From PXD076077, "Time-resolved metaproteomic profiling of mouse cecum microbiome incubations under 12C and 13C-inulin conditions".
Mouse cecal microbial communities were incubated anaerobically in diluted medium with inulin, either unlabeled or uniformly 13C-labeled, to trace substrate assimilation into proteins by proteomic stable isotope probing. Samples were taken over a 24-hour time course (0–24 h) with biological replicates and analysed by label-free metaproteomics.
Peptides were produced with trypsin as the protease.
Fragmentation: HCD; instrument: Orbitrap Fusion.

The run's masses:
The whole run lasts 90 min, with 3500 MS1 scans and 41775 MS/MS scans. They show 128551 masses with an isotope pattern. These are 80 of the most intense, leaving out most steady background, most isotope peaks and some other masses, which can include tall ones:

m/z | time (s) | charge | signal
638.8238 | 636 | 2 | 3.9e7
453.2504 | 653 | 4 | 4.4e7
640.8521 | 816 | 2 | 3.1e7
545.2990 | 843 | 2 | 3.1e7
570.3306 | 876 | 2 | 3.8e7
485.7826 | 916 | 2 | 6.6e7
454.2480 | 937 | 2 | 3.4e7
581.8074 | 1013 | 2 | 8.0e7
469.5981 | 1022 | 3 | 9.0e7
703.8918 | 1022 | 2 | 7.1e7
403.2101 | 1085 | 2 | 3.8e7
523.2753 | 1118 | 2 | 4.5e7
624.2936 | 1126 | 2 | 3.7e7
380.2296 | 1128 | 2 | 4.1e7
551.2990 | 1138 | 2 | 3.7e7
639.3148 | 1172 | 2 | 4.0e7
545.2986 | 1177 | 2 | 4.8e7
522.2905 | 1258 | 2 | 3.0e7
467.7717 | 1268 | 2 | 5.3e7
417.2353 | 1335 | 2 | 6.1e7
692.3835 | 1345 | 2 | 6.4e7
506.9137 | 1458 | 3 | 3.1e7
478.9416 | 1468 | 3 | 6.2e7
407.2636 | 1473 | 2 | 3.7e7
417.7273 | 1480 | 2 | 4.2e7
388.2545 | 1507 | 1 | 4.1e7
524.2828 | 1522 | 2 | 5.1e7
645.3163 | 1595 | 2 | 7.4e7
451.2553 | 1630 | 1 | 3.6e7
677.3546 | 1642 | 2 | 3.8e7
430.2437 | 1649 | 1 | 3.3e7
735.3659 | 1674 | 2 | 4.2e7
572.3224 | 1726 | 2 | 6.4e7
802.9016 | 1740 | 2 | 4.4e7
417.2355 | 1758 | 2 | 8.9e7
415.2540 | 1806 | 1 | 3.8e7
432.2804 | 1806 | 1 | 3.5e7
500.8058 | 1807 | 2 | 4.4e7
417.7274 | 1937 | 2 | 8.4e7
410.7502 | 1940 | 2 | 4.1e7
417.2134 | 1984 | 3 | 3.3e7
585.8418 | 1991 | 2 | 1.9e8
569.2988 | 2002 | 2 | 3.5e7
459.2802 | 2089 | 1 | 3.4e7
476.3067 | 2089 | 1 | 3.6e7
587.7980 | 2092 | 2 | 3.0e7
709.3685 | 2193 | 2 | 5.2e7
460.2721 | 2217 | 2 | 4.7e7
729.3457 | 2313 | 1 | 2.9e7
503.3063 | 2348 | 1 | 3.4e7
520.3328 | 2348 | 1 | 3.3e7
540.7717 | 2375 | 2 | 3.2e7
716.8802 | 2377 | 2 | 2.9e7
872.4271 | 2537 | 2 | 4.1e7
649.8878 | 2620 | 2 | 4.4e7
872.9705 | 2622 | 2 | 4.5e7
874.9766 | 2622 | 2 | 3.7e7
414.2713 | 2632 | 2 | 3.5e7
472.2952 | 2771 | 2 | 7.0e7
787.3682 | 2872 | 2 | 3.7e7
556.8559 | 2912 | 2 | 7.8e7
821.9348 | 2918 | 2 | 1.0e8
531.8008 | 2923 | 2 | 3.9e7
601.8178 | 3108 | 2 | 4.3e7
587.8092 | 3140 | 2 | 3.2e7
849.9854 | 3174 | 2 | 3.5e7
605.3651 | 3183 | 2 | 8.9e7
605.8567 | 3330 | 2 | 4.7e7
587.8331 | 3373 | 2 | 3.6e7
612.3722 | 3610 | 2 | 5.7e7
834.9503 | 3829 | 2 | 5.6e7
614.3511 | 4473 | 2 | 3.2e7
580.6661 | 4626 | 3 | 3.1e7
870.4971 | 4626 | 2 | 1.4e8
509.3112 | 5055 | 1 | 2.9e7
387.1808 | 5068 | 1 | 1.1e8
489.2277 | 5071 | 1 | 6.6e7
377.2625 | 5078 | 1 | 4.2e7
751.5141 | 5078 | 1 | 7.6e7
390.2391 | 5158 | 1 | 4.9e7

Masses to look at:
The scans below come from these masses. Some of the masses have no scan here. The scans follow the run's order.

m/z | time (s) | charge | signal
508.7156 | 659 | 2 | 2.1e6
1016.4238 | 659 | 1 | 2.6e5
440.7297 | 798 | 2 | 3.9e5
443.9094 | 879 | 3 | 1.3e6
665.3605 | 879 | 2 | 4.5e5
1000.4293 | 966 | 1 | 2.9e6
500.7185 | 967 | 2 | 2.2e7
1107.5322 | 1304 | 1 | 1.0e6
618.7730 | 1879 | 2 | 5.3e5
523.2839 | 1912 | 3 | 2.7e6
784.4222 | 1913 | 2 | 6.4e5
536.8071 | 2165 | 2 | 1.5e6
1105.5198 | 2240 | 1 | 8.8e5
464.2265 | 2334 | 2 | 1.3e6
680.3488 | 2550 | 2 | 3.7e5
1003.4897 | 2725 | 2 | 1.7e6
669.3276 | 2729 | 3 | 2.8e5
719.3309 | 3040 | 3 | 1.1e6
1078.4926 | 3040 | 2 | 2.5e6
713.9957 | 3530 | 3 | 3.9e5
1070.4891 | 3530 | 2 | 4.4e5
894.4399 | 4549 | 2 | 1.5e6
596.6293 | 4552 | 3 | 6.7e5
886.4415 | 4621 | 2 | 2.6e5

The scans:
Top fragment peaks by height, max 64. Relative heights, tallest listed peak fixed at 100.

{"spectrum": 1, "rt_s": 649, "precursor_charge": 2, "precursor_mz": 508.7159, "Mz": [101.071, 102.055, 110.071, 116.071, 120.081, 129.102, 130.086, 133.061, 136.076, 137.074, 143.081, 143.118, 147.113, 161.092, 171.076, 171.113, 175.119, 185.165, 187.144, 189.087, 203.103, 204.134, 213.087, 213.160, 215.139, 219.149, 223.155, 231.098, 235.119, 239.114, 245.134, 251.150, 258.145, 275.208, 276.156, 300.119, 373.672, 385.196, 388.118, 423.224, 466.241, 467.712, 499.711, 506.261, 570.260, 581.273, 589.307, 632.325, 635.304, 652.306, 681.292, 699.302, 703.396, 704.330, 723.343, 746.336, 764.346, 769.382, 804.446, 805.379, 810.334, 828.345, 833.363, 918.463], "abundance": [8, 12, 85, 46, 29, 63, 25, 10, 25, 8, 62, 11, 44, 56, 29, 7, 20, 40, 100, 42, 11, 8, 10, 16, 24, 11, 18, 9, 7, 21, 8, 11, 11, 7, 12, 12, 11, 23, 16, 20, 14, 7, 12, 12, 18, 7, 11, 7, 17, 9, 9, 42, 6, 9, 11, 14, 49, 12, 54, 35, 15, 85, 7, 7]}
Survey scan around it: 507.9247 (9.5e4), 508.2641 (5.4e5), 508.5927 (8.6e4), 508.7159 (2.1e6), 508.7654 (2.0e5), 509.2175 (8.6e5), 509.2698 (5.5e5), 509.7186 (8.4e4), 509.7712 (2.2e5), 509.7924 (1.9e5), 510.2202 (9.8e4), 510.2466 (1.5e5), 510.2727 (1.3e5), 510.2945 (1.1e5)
Fragment annotation: 147.113 y1 +K, 276.156 y2 +E, 423.224 y3 +F, 570.260 y4 +M[Oxidation], 699.302 y5 +E, 828.345 y6 +E, 189.087 b2 +ST, 129.102 y1-H2O, 130.086 y1-NH3, 258.145 y2-H2O, 506.261 y4-CH4SO, 635.304 y5-CH4SO, 681.292 y5-H2O, 764.346 y6-CH4SO, 810.334 y6-H2O, 171.076 b2-H2O, 300.119 b3-H2O, 161.092 a2, 499.711 prec-H2O²⁺, 102.055 immonium E, 120.081 immonium F
Ranked matches:
1. STEEM[Oxidation]FEK | 99%

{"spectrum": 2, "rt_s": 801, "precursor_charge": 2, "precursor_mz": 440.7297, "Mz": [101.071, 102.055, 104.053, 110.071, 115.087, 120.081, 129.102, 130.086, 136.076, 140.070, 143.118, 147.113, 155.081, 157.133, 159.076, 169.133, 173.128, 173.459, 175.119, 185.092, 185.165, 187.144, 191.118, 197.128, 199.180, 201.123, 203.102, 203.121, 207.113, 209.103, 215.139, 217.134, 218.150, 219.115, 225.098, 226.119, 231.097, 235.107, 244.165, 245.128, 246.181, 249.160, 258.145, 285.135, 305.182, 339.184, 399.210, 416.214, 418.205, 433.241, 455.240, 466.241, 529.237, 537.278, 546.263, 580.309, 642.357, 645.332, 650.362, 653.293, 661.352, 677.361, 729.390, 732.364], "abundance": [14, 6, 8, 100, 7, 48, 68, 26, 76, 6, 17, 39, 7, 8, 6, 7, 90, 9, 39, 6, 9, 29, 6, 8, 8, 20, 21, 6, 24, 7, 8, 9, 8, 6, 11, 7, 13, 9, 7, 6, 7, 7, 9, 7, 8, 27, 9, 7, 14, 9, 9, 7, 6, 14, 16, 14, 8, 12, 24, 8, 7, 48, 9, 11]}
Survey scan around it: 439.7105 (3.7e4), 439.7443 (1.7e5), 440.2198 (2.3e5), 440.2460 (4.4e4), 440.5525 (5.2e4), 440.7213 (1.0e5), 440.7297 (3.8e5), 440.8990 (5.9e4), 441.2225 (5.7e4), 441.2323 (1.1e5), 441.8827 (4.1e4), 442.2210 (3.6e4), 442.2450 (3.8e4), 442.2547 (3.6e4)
Fragment annotation: 175.119 y1 +R, 466.241 y3 +QY, 537.278 y4 +A, 650.362 y5 +L, 231.097 b2 +TE, 203.102 a2, 101.071 immonium Q, 102.055 immonium E, 136.076 immonium Y
Ranked matches:
1. TELAQYR | 50%

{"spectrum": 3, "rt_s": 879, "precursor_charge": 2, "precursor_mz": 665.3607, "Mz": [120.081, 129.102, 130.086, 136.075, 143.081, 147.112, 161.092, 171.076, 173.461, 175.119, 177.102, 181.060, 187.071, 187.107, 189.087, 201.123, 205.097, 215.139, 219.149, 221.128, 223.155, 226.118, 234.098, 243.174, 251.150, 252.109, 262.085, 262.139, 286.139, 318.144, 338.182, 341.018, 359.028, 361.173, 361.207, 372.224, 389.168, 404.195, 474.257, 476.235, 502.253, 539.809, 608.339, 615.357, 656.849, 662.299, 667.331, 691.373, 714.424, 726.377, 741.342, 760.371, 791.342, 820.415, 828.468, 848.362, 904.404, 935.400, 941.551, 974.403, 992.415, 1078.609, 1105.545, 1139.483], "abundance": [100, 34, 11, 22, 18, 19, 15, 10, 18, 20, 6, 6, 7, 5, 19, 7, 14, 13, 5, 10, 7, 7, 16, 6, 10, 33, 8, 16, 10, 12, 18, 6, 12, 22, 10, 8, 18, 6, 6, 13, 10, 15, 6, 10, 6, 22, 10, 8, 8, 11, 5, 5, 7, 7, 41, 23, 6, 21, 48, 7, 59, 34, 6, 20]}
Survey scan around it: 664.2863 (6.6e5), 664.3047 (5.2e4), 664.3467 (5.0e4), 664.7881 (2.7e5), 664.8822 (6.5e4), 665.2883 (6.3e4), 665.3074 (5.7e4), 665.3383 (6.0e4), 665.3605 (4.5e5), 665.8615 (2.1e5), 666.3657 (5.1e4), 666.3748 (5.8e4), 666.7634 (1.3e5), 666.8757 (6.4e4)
Fragment annotation: 175.119 y1 +R, 615.357 y5, 714.424 y6 +V, 828.468 y7 +N, 941.551 y8 +L, 1078.609 y9 +H, 539.809 y9²⁺, 608.339 y10²⁺ +H, 252.109 b3 +GGH, 389.168 b4 +H, 502.253 b5 +L, 234.098 b3-H2O, 361.173 a4, 474.257 a5, 656.849 prec-NH3²⁺
Ranked matches:
1. GGHHLNVNVLNR | 99%

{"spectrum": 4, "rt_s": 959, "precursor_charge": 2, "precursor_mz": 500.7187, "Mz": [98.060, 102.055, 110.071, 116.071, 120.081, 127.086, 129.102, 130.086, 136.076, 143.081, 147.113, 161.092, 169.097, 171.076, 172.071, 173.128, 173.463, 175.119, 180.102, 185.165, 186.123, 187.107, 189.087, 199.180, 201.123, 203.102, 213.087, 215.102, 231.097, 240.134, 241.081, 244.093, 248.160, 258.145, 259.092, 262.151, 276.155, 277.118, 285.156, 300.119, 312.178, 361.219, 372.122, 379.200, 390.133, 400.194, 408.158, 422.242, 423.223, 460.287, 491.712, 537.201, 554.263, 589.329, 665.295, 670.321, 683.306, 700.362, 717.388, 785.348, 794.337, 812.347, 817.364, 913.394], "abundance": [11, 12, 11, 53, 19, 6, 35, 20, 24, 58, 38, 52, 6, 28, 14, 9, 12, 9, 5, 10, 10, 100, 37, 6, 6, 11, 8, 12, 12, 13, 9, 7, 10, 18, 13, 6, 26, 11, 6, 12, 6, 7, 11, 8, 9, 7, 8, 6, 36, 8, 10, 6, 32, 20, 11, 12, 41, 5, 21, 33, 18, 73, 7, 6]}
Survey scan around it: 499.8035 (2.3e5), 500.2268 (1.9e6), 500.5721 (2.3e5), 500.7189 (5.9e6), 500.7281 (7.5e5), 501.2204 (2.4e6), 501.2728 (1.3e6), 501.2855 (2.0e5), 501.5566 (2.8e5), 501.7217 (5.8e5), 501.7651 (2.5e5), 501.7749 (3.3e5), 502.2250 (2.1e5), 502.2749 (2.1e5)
Compared with scan 1, the neutral mass is about 15.99 Da lighter. The peaks in common include that scan's b2, y1, y2 and y3. Moved by the same mass: scan 1's y4 to 554.263, y5 to 683.306, y6 to 812.347.
Fragment annotation: 147.113 y1 +K, 276.155 y2 +E, 423.223 y3 +F, 554.263 y4 +M, 683.306 y5 +E, 812.347 y6 +E, 913.394 y7 +T, 189.087 b2 +ST, 129.102 y1-H2O, 130.086 y1-NH3, 258.145 y2-H2O, 665.295 y5-H2O, 794.337 y6-H2O, 171.076 b2-H2O, 300.119 b3-H2O, 161.092 a2, 491.712 prec-H2O²⁺, 203.102 int. TE-CO, 213.087 int. TE-H2O, 231.097 int. TE, 241.081 int. EE-H2O, 259.092 int. EE, 277.118 int. FE, 372.122 int. EEM-H2O, 390.133 int. EEM, 408.158 int. EMF, 537.201 int. EEMF, 102.055 immonium E, 120.081 immonium F
Ranked matches:
1. STEEMFEK | 99%

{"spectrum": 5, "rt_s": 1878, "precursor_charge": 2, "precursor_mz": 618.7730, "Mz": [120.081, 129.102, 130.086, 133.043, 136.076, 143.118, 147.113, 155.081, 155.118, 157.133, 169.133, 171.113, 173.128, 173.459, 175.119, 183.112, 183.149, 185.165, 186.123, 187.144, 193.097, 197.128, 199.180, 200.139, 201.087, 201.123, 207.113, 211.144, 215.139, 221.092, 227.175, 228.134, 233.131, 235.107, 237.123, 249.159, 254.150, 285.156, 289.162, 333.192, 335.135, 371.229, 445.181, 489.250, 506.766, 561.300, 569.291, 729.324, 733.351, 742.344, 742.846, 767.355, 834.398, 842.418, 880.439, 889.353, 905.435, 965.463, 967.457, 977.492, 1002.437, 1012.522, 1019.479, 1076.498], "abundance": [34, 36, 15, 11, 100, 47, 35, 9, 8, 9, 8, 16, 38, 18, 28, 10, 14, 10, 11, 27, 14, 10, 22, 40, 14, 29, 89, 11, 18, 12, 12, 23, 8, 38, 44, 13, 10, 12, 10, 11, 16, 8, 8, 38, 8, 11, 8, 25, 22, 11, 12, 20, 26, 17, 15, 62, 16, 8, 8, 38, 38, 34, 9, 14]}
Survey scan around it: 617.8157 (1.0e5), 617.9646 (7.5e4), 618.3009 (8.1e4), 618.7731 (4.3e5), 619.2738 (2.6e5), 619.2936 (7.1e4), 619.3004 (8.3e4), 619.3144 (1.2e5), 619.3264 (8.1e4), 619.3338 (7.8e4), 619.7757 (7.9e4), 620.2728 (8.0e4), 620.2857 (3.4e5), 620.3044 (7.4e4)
Fragment annotation: -
Ranked matches: no confident match

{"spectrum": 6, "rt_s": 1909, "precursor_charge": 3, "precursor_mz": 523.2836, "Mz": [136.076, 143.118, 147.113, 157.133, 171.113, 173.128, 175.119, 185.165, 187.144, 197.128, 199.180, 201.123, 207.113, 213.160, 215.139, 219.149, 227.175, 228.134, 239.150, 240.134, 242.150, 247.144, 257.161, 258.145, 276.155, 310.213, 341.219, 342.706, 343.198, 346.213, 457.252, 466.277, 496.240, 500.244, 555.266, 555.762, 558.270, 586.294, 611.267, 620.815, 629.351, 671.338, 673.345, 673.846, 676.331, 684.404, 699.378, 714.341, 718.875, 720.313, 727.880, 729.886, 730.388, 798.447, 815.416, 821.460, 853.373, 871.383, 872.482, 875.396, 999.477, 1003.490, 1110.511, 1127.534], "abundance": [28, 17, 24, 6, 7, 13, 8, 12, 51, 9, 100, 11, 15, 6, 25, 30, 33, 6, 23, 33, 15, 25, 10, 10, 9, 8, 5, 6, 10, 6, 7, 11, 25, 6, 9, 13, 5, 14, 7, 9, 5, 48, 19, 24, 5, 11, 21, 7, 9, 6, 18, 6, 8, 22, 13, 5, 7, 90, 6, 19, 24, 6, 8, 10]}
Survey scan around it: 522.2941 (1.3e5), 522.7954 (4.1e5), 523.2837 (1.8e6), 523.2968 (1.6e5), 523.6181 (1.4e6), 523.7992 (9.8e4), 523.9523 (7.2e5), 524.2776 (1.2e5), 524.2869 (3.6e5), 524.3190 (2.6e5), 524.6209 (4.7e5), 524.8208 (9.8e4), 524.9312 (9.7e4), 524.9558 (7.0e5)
Fragment annotation: 147.113 y1 +K, 276.155 y2 +E, 496.240 y4 +GY, 611.267 y5 +D, 871.383 y7 +PY, 999.477 y8 +K, 500.244 y8²⁺, 1127.534 y9 +Q, 620.815 y10²⁺ +L, 671.338 y11²⁺ +T, 727.880 y12²⁺ +L, 227.175 b2 +IL, 258.145 y2-H2O, 853.373 y7-H2O, 1110.511 y9-NH3, 555.266 y9-H2O²⁺, 555.762 y9-NH3²⁺, 718.875 y12-H2O²⁺, 310.213 b3-H2O, 199.180 a2, 187.144 int. LT-CO, 197.128 int. LT-H2O, 215.139 int. LT, 242.150 int. LQ, 257.161 int. QK, 343.198 int. TLQ, 136.076 immonium Y
Ranked matches:
1. ILTLQKPYDGYEK | 99%

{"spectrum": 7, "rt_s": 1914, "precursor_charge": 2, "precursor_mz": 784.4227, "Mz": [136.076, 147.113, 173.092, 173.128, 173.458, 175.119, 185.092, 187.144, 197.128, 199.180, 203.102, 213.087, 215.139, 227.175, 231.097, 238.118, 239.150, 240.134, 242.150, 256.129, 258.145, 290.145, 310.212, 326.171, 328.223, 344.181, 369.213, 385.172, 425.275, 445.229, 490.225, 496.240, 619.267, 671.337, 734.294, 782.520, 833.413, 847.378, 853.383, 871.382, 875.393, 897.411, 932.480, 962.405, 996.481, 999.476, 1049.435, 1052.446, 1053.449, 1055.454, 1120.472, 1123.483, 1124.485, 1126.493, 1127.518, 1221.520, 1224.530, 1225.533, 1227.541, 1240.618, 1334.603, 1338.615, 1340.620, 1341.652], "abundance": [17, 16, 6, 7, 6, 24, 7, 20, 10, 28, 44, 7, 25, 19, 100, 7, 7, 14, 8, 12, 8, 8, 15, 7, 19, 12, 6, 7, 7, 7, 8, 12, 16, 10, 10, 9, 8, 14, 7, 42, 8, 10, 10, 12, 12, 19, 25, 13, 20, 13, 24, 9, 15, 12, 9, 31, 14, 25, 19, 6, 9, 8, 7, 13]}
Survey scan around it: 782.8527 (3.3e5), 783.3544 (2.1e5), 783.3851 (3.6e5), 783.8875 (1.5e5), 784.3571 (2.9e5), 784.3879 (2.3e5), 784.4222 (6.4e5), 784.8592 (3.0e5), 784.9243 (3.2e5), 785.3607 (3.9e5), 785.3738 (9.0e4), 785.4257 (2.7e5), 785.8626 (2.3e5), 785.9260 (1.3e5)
Same neutral mass as scan 6, at another charge and at about the same time. Shared peaks include that scan's b2, y1, y4, y7, y8 and y11²⁺.
Fragment annotation: 147.113 y1 +K, 496.240 y4 +GYE, 871.382 y7 +PYD, 999.476 y8 +K, 1240.618 y10 +LQ, 671.337 y11²⁺ +T, 227.175 b2 +IL, 328.223 b3 +T, 258.145 y2-H2O, 310.212 b3-H2O, 199.180 a2, 136.076 immonium Y
Ranked matches:
1. ILTLQKPYDGYEK | 99%

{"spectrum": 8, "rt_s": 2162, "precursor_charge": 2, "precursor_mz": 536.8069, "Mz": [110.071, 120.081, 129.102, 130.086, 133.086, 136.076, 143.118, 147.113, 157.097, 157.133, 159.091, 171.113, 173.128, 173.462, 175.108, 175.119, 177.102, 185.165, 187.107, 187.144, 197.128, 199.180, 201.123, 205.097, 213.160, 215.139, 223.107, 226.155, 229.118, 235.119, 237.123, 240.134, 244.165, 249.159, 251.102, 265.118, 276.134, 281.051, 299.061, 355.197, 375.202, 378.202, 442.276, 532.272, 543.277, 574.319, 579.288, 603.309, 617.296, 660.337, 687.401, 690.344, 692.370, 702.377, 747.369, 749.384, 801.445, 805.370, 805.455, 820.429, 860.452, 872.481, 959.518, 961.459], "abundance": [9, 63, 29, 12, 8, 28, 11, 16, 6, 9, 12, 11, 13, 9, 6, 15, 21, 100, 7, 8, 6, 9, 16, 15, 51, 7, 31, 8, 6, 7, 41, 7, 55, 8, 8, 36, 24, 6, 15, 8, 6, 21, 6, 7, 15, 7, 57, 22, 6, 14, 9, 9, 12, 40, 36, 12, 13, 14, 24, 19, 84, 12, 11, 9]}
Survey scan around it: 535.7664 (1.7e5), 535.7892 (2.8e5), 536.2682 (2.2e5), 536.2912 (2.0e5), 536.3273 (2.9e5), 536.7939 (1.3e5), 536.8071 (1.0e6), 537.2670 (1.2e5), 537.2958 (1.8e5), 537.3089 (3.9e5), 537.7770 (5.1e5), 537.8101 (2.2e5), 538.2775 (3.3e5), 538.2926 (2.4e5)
Fragment annotation: 147.113 y1 +K, 244.165 y2 +P, 660.337 y6, 747.369 y7 +S, 860.452 y8 +L, 959.518 y9 +V, 213.160 b2 +IV, 129.102 y1-H2O, 130.086 y1-NH3, 226.155 y2-H2O, 355.197 y3-H2O, 185.165 a2
Ranked matches:
1. IVLSGMVEPK | 99%

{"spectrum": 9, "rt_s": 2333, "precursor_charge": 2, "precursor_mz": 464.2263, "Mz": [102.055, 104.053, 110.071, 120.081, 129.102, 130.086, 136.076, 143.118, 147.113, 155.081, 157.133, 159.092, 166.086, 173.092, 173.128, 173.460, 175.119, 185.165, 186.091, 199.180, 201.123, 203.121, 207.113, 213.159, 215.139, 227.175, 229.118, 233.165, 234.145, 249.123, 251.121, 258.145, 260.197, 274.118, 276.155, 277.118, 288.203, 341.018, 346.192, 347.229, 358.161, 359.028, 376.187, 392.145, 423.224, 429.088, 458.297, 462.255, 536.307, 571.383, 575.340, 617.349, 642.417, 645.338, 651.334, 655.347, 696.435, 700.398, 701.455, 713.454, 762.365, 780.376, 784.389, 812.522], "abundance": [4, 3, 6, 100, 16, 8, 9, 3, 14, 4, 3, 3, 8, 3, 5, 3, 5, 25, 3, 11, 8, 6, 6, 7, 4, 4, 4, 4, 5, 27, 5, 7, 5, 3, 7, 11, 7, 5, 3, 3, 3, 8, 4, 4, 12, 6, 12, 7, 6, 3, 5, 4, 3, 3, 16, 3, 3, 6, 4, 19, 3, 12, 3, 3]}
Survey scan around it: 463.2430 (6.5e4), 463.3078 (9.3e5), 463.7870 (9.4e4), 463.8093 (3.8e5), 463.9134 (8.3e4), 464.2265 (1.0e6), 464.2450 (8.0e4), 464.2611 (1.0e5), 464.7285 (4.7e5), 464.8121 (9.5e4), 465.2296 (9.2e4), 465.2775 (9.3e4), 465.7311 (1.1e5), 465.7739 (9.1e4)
Fragment annotation: 147.113 y1 +K, 276.155 y2 +E, 423.224 y3 +F, 536.307 y4 +I, 651.334 y5 +D, 780.376 y6 +E, 277.118 b2 +FE, 392.145 b3 +D, 129.102 y1-H2O, 130.086 y1-NH3, 258.145 y2-H2O, 762.365 y6-H2O, 249.123 a2, 201.123 int. DI-CO, 229.118 int. DI, 358.161 int. EDI, 376.187 int. DIF, 102.055 immonium E, 120.081 immonium F
Ranked matches:
1. FEDIFEK | 95%

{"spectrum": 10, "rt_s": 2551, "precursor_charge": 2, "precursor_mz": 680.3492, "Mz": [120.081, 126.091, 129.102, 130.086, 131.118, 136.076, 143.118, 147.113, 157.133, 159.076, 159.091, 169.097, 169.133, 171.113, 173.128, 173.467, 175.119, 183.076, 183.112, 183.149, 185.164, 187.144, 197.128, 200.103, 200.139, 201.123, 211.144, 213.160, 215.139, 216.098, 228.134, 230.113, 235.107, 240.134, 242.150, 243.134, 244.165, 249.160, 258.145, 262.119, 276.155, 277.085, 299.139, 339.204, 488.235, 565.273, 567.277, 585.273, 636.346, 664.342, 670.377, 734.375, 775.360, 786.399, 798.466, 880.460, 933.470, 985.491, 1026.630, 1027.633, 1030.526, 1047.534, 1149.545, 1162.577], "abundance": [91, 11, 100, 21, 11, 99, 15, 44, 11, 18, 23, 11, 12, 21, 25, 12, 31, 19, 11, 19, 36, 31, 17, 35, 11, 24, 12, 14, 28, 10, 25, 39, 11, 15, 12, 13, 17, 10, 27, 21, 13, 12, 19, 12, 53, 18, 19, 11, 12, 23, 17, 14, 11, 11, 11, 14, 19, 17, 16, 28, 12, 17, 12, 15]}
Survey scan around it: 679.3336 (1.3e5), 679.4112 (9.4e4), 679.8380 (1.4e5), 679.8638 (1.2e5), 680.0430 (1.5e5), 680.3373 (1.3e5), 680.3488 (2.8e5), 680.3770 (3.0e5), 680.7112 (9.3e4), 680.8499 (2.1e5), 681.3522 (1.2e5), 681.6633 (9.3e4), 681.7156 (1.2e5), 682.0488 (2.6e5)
Fragment annotation: 147.113 y1 +K, 276.155 y2 +E, 488.235 y4 +PD, 786.399 y7 +NAL, 933.470 y8 +F, 200.103 b2 +AQ, 129.102 y1-H2O, 130.086 y1-NH3, 258.145 y2-H2O, 183.076 b2-NH3, 120.081 immonium F
Ranked matches:
1. AQLNFNALPDEK | 99%
Another precursor seems to contribute: HGLEQVIEM[Oxidation]PLNADEQAK, 3+, precursor 680.00. Ions: 565.273 b5, 664.342 b6, 775.360 y7, 985.491 y9

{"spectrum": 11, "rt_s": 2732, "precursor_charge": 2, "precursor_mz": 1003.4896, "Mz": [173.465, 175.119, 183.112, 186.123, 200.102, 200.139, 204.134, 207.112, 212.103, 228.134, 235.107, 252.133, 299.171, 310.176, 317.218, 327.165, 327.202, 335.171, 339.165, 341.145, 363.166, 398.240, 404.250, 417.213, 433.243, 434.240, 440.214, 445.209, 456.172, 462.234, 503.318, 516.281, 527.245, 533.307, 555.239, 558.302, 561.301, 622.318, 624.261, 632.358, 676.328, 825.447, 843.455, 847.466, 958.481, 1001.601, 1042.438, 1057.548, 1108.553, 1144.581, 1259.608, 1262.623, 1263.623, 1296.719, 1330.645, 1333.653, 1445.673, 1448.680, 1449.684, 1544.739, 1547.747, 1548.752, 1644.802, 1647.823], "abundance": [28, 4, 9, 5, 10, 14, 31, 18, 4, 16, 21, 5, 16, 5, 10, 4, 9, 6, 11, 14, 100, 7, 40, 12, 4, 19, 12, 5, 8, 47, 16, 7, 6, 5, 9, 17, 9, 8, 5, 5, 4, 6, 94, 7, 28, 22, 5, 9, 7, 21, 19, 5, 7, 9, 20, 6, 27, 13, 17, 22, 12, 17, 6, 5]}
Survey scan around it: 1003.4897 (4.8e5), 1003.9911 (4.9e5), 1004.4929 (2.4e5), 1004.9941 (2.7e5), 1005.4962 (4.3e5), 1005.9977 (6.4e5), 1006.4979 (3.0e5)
Fragment annotation: 204.134 y2 +GK, 317.218 y3 +I, 404.250 y4 +S, 503.318 y5 +V, 632.358 y6 +E, 843.455 y8 +PN, 958.481 y9 +D, 1057.548 y10 +V, 1144.581 y11 +S, 1259.608 y12 +D, 1330.645 y13 +A, 1445.673 y14 +D, 1544.739 y15 +V, 235.107 b2 +YA, 363.166 b3 +Q, 462.234 b4 +V, 561.301 b5 +V, 676.328 b6 +D, 186.123 y2-H2O, 825.447 y8-H2O, 445.209 b4-NH3, 207.112 a2, 335.171 a3, 434.240 a4, 533.307 a5, 200.102 int. AQ, 200.139 int. QV-CO, 212.103 int. PN, 228.134 int. QV, 299.171 int. AQV, 327.202 int. QVV, 341.145 int. PNE, 398.240 int. AQVV, 440.214 int. PNEV, 456.172 int. DPNE, 527.245 int. PNEVS
Ranked matches:
1. YAQVVDADSVDPNEVSIGK | 99%

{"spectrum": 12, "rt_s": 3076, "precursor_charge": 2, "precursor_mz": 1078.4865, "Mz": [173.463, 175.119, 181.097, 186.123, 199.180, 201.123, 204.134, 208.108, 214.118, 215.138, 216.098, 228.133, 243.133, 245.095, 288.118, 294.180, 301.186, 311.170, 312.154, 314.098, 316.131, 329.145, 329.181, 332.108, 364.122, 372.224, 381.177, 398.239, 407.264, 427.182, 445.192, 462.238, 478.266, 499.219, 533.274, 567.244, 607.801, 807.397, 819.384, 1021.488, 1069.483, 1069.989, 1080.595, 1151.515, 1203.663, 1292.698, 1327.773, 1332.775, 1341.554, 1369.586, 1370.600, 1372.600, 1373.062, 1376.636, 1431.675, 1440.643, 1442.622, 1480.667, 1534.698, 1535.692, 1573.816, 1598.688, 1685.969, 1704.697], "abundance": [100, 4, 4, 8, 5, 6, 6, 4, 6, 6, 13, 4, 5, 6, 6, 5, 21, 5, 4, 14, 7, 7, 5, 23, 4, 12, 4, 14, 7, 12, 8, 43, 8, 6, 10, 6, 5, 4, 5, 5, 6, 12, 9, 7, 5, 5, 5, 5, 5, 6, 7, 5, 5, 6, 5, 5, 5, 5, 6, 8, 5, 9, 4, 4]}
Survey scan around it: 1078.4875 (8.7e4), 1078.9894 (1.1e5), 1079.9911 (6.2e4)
Fragment annotation: 462.238 y4, 533.274 y5 +A, 1021.488 y9, 1369.586 y12 +SC[Carbamidomethyl]T, 1598.688 y15 +SAA, 445.192 b4, 201.123 y2-NH3, 301.186 y3-CH4SO, 398.239 y4-CH4SO, 1534.698 y15-CH4SO, 427.182 b4-H2O, 1069.483 prec-H2O²⁺, 316.131 int. APM[Oxidation], 1069.989 prec-H2O²⁺ isotope, 1370.600 y12 isotope, 1535.692 y15-CH4SO isotope
Ranked matches:
1. EDTVISAASC[Carbamidomethyl]TTNC[Carbamidomethyl]LAPM[Oxidation]AK | 90%

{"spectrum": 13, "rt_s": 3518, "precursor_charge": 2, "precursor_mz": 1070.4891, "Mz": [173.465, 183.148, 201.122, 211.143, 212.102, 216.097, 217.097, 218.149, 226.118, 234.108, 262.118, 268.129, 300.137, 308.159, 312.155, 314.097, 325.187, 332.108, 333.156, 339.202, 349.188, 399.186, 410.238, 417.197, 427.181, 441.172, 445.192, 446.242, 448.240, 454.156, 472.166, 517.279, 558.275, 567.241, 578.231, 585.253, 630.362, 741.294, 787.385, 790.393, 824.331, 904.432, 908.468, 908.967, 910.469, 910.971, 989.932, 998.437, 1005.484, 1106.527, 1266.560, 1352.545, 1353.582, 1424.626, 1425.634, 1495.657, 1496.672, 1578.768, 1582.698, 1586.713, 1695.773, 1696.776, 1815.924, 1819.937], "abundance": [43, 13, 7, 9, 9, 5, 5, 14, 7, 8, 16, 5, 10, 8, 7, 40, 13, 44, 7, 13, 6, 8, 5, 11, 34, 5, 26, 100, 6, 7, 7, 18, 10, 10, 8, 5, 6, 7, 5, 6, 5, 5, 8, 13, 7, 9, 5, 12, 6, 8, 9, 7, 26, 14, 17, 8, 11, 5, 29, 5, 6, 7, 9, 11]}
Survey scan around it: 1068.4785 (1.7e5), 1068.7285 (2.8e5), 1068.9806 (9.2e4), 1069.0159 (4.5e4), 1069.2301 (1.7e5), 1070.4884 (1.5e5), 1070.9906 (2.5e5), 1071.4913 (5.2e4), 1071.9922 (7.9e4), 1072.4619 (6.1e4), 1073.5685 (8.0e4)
Compared with scan 12, the neutral mass is about 15.99 Da lighter. Shared peaks include that scan's b4. Moved by the same mass: that scan's y4 to 446.242, y5 to 517.279, y9 to 1005.484, y12 to 1353.582, y15 to 1582.698.
Fragment annotation: 218.149 y2 +AK, 349.188 y3 +M, 446.242 y4 +P, 517.279 y5 +A, 630.362 y6 +L, 790.393 y7 +C[Carbamidomethyl], 904.432 y8 +N, 1005.484 y9 +T, 1106.527 y10 +T, 1266.560 y11 +C[Carbamidomethyl], 1353.582 y12 +S, 1424.626 y13 +A, 1495.657 y14 +A, 1582.698 y15 +S, 1695.773 y16 +I, 445.192 b4, 558.275 b5 +I, 787.385 b8 +SAA, 201.122 y2-NH3, 427.181 b4-H2O, 417.197 a4, 216.097 int. TN, 300.137 int. APM, 1425.634 y13 isotope, 1496.672 y14 isotope, 1696.776 y16 isotope
Ranked matches:
1. EDTVISAASC[Carbamidomethyl]TTNC[Carbamidomethyl]LAPMAK | 99%

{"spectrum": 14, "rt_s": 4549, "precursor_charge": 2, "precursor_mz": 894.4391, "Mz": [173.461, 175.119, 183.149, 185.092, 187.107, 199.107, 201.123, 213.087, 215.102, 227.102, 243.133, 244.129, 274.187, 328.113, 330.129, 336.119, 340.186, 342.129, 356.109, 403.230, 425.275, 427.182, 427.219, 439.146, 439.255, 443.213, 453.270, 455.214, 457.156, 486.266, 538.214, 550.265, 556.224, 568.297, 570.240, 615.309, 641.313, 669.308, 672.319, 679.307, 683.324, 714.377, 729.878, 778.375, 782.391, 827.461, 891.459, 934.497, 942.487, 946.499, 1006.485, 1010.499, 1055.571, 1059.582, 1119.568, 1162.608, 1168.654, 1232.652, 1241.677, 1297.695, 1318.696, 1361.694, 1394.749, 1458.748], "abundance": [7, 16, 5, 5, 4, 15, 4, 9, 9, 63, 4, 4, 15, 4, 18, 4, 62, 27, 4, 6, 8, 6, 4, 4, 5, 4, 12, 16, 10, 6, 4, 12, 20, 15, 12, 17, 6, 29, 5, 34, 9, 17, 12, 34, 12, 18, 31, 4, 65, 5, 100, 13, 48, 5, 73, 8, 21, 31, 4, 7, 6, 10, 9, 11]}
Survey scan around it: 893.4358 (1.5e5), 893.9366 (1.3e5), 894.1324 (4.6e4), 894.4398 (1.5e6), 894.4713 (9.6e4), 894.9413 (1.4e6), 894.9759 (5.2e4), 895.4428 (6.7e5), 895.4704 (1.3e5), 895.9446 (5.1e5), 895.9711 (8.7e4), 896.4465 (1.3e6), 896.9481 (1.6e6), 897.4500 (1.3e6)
Fragment annotation: 175.119 y1 +R, 274.187 y2 +V, 403.230 y3 +E, 550.265 y4 +M[Oxidation], 679.307 y5 +E, 778.375 y6 +V, 891.459 y7 +L, 1006.485 y8 +D, 1119.568 y9 +I, 1232.652 y10 +L, 1361.694 y11 +E, 1458.748 y12 +P, 729.878 y12²⁺, 215.102 b2 +VD, 330.129 b3 +D, 427.182 b4 +P, 556.224 b5 +E, 669.308 b6 +L, 782.391 b7 +I, 1010.499 b9 +DL, 486.266 y4-CH4SO, 615.309 y5-CH4SO, 714.377 y6-CH4SO, 827.461 y7-CH4SO, 942.487 y8-CH4SO, 1055.571 y9-CH4SO, 1168.654 y10-CH4SO, 1297.695 y11-CH4SO, 1394.749 y12-CH4SO, 538.214 b5-H2O, 187.107 a2, 641.313 a6, 185.092 int. DP-CO, 199.107 int. PE-CO, 213.087 int. DP, 227.102 int. PE, 243.133 int. EL, 328.113 int. DDP, 340.186 int. PEL, 342.129 int. DPE, 453.270 int. PELI, 455.214 int. DPEL, 457.156 int. DDPE, 568.297 int. PELID
Ranked matches:
1. VDDPELIDLVEM[Oxidation]EVR | 99%

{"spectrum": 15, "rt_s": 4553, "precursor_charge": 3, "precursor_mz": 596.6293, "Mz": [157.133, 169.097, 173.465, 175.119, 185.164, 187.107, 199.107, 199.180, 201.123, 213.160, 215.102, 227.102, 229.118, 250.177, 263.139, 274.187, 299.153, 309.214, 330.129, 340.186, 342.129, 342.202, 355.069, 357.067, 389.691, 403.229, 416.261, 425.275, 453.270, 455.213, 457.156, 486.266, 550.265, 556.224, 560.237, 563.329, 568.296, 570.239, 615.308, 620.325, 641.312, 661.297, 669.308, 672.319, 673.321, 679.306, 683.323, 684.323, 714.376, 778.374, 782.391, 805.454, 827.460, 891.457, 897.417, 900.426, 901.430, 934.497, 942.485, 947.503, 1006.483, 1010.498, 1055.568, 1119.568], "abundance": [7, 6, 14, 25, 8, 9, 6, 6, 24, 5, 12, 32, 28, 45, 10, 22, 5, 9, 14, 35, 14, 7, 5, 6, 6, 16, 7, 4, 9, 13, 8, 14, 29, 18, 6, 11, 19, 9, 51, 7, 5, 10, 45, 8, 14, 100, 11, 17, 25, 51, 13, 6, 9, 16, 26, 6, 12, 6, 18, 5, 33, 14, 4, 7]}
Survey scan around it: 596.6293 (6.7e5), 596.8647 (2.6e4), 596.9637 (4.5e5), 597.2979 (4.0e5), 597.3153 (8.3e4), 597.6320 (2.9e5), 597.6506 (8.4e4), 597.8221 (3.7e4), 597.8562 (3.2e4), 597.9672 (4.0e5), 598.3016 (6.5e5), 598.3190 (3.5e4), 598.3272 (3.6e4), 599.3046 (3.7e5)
The same neutral mass as scan 14, at another charge and at about the same time. Recurring here: scan 14's y2, y3, y4, y5, y6, y7, y8 and y9.
Fragment annotation: 175.119 y1 +R, 274.187 y2 +V, 403.229 y3 +E, 550.265 y4 +M[Oxidation], 679.306 y5 +E, 778.374 y6 +V, 389.691 y6²⁺, 891.457 y7 +L, 1006.483 y8 +D, 1119.568 y9 +I, 215.102 b2 +VD, 330.129 b3 +D, 556.224 b5 +PE, 669.308 b6 +L, 782.391 b7 +I, 897.417 b8 +D, 1010.498 b9 +L, 486.266 y4-CH4SO, 615.308 y5-CH4SO, 661.297 y5-H2O, 714.376 y6-CH4SO, 827.460 y7-CH4SO, 942.485 y8-CH4SO, 1055.568 y9-CH4SO, 187.107 a2, 641.312 a6, 185.164 int. LV-CO, 199.107 int. PE-CO, 201.123 int. ID-CO, 213.160 int. LV, 227.102 int. PE, 229.118 int. ID, 340.186 int. PEL, 342.129 int. DPE, 342.202 int. LID, 453.270 int. PELI, 455.213 int. DPEL, 457.156 int. DDPE, 568.296 int. PELID
Ranked matches:
1. VDDPELIDLVEM[Oxidation]EVR | 99%

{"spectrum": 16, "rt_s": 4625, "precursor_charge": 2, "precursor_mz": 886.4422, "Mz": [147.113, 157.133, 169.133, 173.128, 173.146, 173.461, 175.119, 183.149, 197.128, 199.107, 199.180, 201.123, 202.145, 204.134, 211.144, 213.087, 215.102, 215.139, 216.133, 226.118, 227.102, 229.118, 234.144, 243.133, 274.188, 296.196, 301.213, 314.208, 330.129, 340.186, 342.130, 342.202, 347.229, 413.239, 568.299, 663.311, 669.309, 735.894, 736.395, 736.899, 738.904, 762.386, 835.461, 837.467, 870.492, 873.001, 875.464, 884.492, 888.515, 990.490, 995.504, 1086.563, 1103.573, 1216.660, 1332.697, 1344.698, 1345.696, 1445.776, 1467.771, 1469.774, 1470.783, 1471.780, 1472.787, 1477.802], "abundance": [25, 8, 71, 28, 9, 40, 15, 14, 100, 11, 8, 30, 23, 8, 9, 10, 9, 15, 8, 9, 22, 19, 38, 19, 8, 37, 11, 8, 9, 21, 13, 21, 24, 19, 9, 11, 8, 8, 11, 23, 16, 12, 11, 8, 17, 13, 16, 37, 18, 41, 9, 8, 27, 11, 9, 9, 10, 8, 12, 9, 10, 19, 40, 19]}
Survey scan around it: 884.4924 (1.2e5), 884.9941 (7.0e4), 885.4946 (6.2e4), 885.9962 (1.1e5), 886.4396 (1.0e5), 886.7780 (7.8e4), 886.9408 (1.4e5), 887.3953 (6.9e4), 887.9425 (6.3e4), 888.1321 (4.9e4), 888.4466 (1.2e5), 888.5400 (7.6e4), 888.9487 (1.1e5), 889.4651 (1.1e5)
Compared with scan 14, the neutral mass is about 15.99 Da lighter. Recurring here: scan 14's b2, b3, b6, y1 and y2. Moved by the same mass: that scan's y5 to 663.311, y6 to 762.386, y7 to 875.464, y8 to 990.490, y9 to 1103.573.
Fragment annotation: 175.119 y1 +R, 274.188 y2 +V, 663.311 y5 +EME, 762.386 y6 +V, 875.464 y7 +L, 990.490 y8 +D, 1103.573 y9 +I, 1216.660 y10 +L, 1345.696 y11 +E, 215.102 b2 +VD, 330.129 b3 +D, 669.309 b6 +PEL
Ranked matches:
1. VDDPELIDLVEMEVR | 99%

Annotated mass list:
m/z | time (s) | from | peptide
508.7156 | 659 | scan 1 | STEEM[Oxidation]FEK
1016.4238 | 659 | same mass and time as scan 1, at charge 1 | STEEM[Oxidation]FEK
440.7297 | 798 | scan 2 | TELAQYR (uncertain)
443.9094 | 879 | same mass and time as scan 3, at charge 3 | GGHHLNVNVLNR
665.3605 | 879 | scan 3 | GGHHLNVNVLNR
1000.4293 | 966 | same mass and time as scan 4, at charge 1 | STEEMFEK
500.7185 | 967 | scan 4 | STEEMFEK
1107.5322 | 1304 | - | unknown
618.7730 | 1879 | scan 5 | unknown
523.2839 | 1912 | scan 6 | ILTLQKPYDGYEK
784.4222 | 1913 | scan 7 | ILTLQKPYDGYEK
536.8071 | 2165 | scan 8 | IVLSGMVEPK
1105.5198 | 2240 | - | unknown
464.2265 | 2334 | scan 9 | FEDIFEK
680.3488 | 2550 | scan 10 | AQLNFNALPDEK
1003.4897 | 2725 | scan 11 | YAQVVDADSVDPNEVSIGK
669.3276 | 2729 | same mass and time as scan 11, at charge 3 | YAQVVDADSVDPNEVSIGK
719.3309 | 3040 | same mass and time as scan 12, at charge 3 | EDTVISAASC[Carbamidomethyl]TTNC[Carbamidomethyl]LAPM[Oxidation]AK
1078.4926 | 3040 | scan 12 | EDTVISAASC[Carbamidomethyl]TTNC[Carbamidomethyl]LAPM[Oxidation]AK
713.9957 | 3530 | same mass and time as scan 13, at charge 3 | EDTVISAASC[Carbamidomethyl]TTNC[Carbamidomethyl]LAPMAK
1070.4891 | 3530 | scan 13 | EDTVISAASC[Carbamidomethyl]TTNC[Carbamidomethyl]LAPMAK
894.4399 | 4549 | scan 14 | VDDPELIDLVEM[Oxidation]EVR
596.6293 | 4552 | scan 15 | VDDPELIDLVEM[Oxidation]EVR
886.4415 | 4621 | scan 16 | VDDPELIDLVEMEVR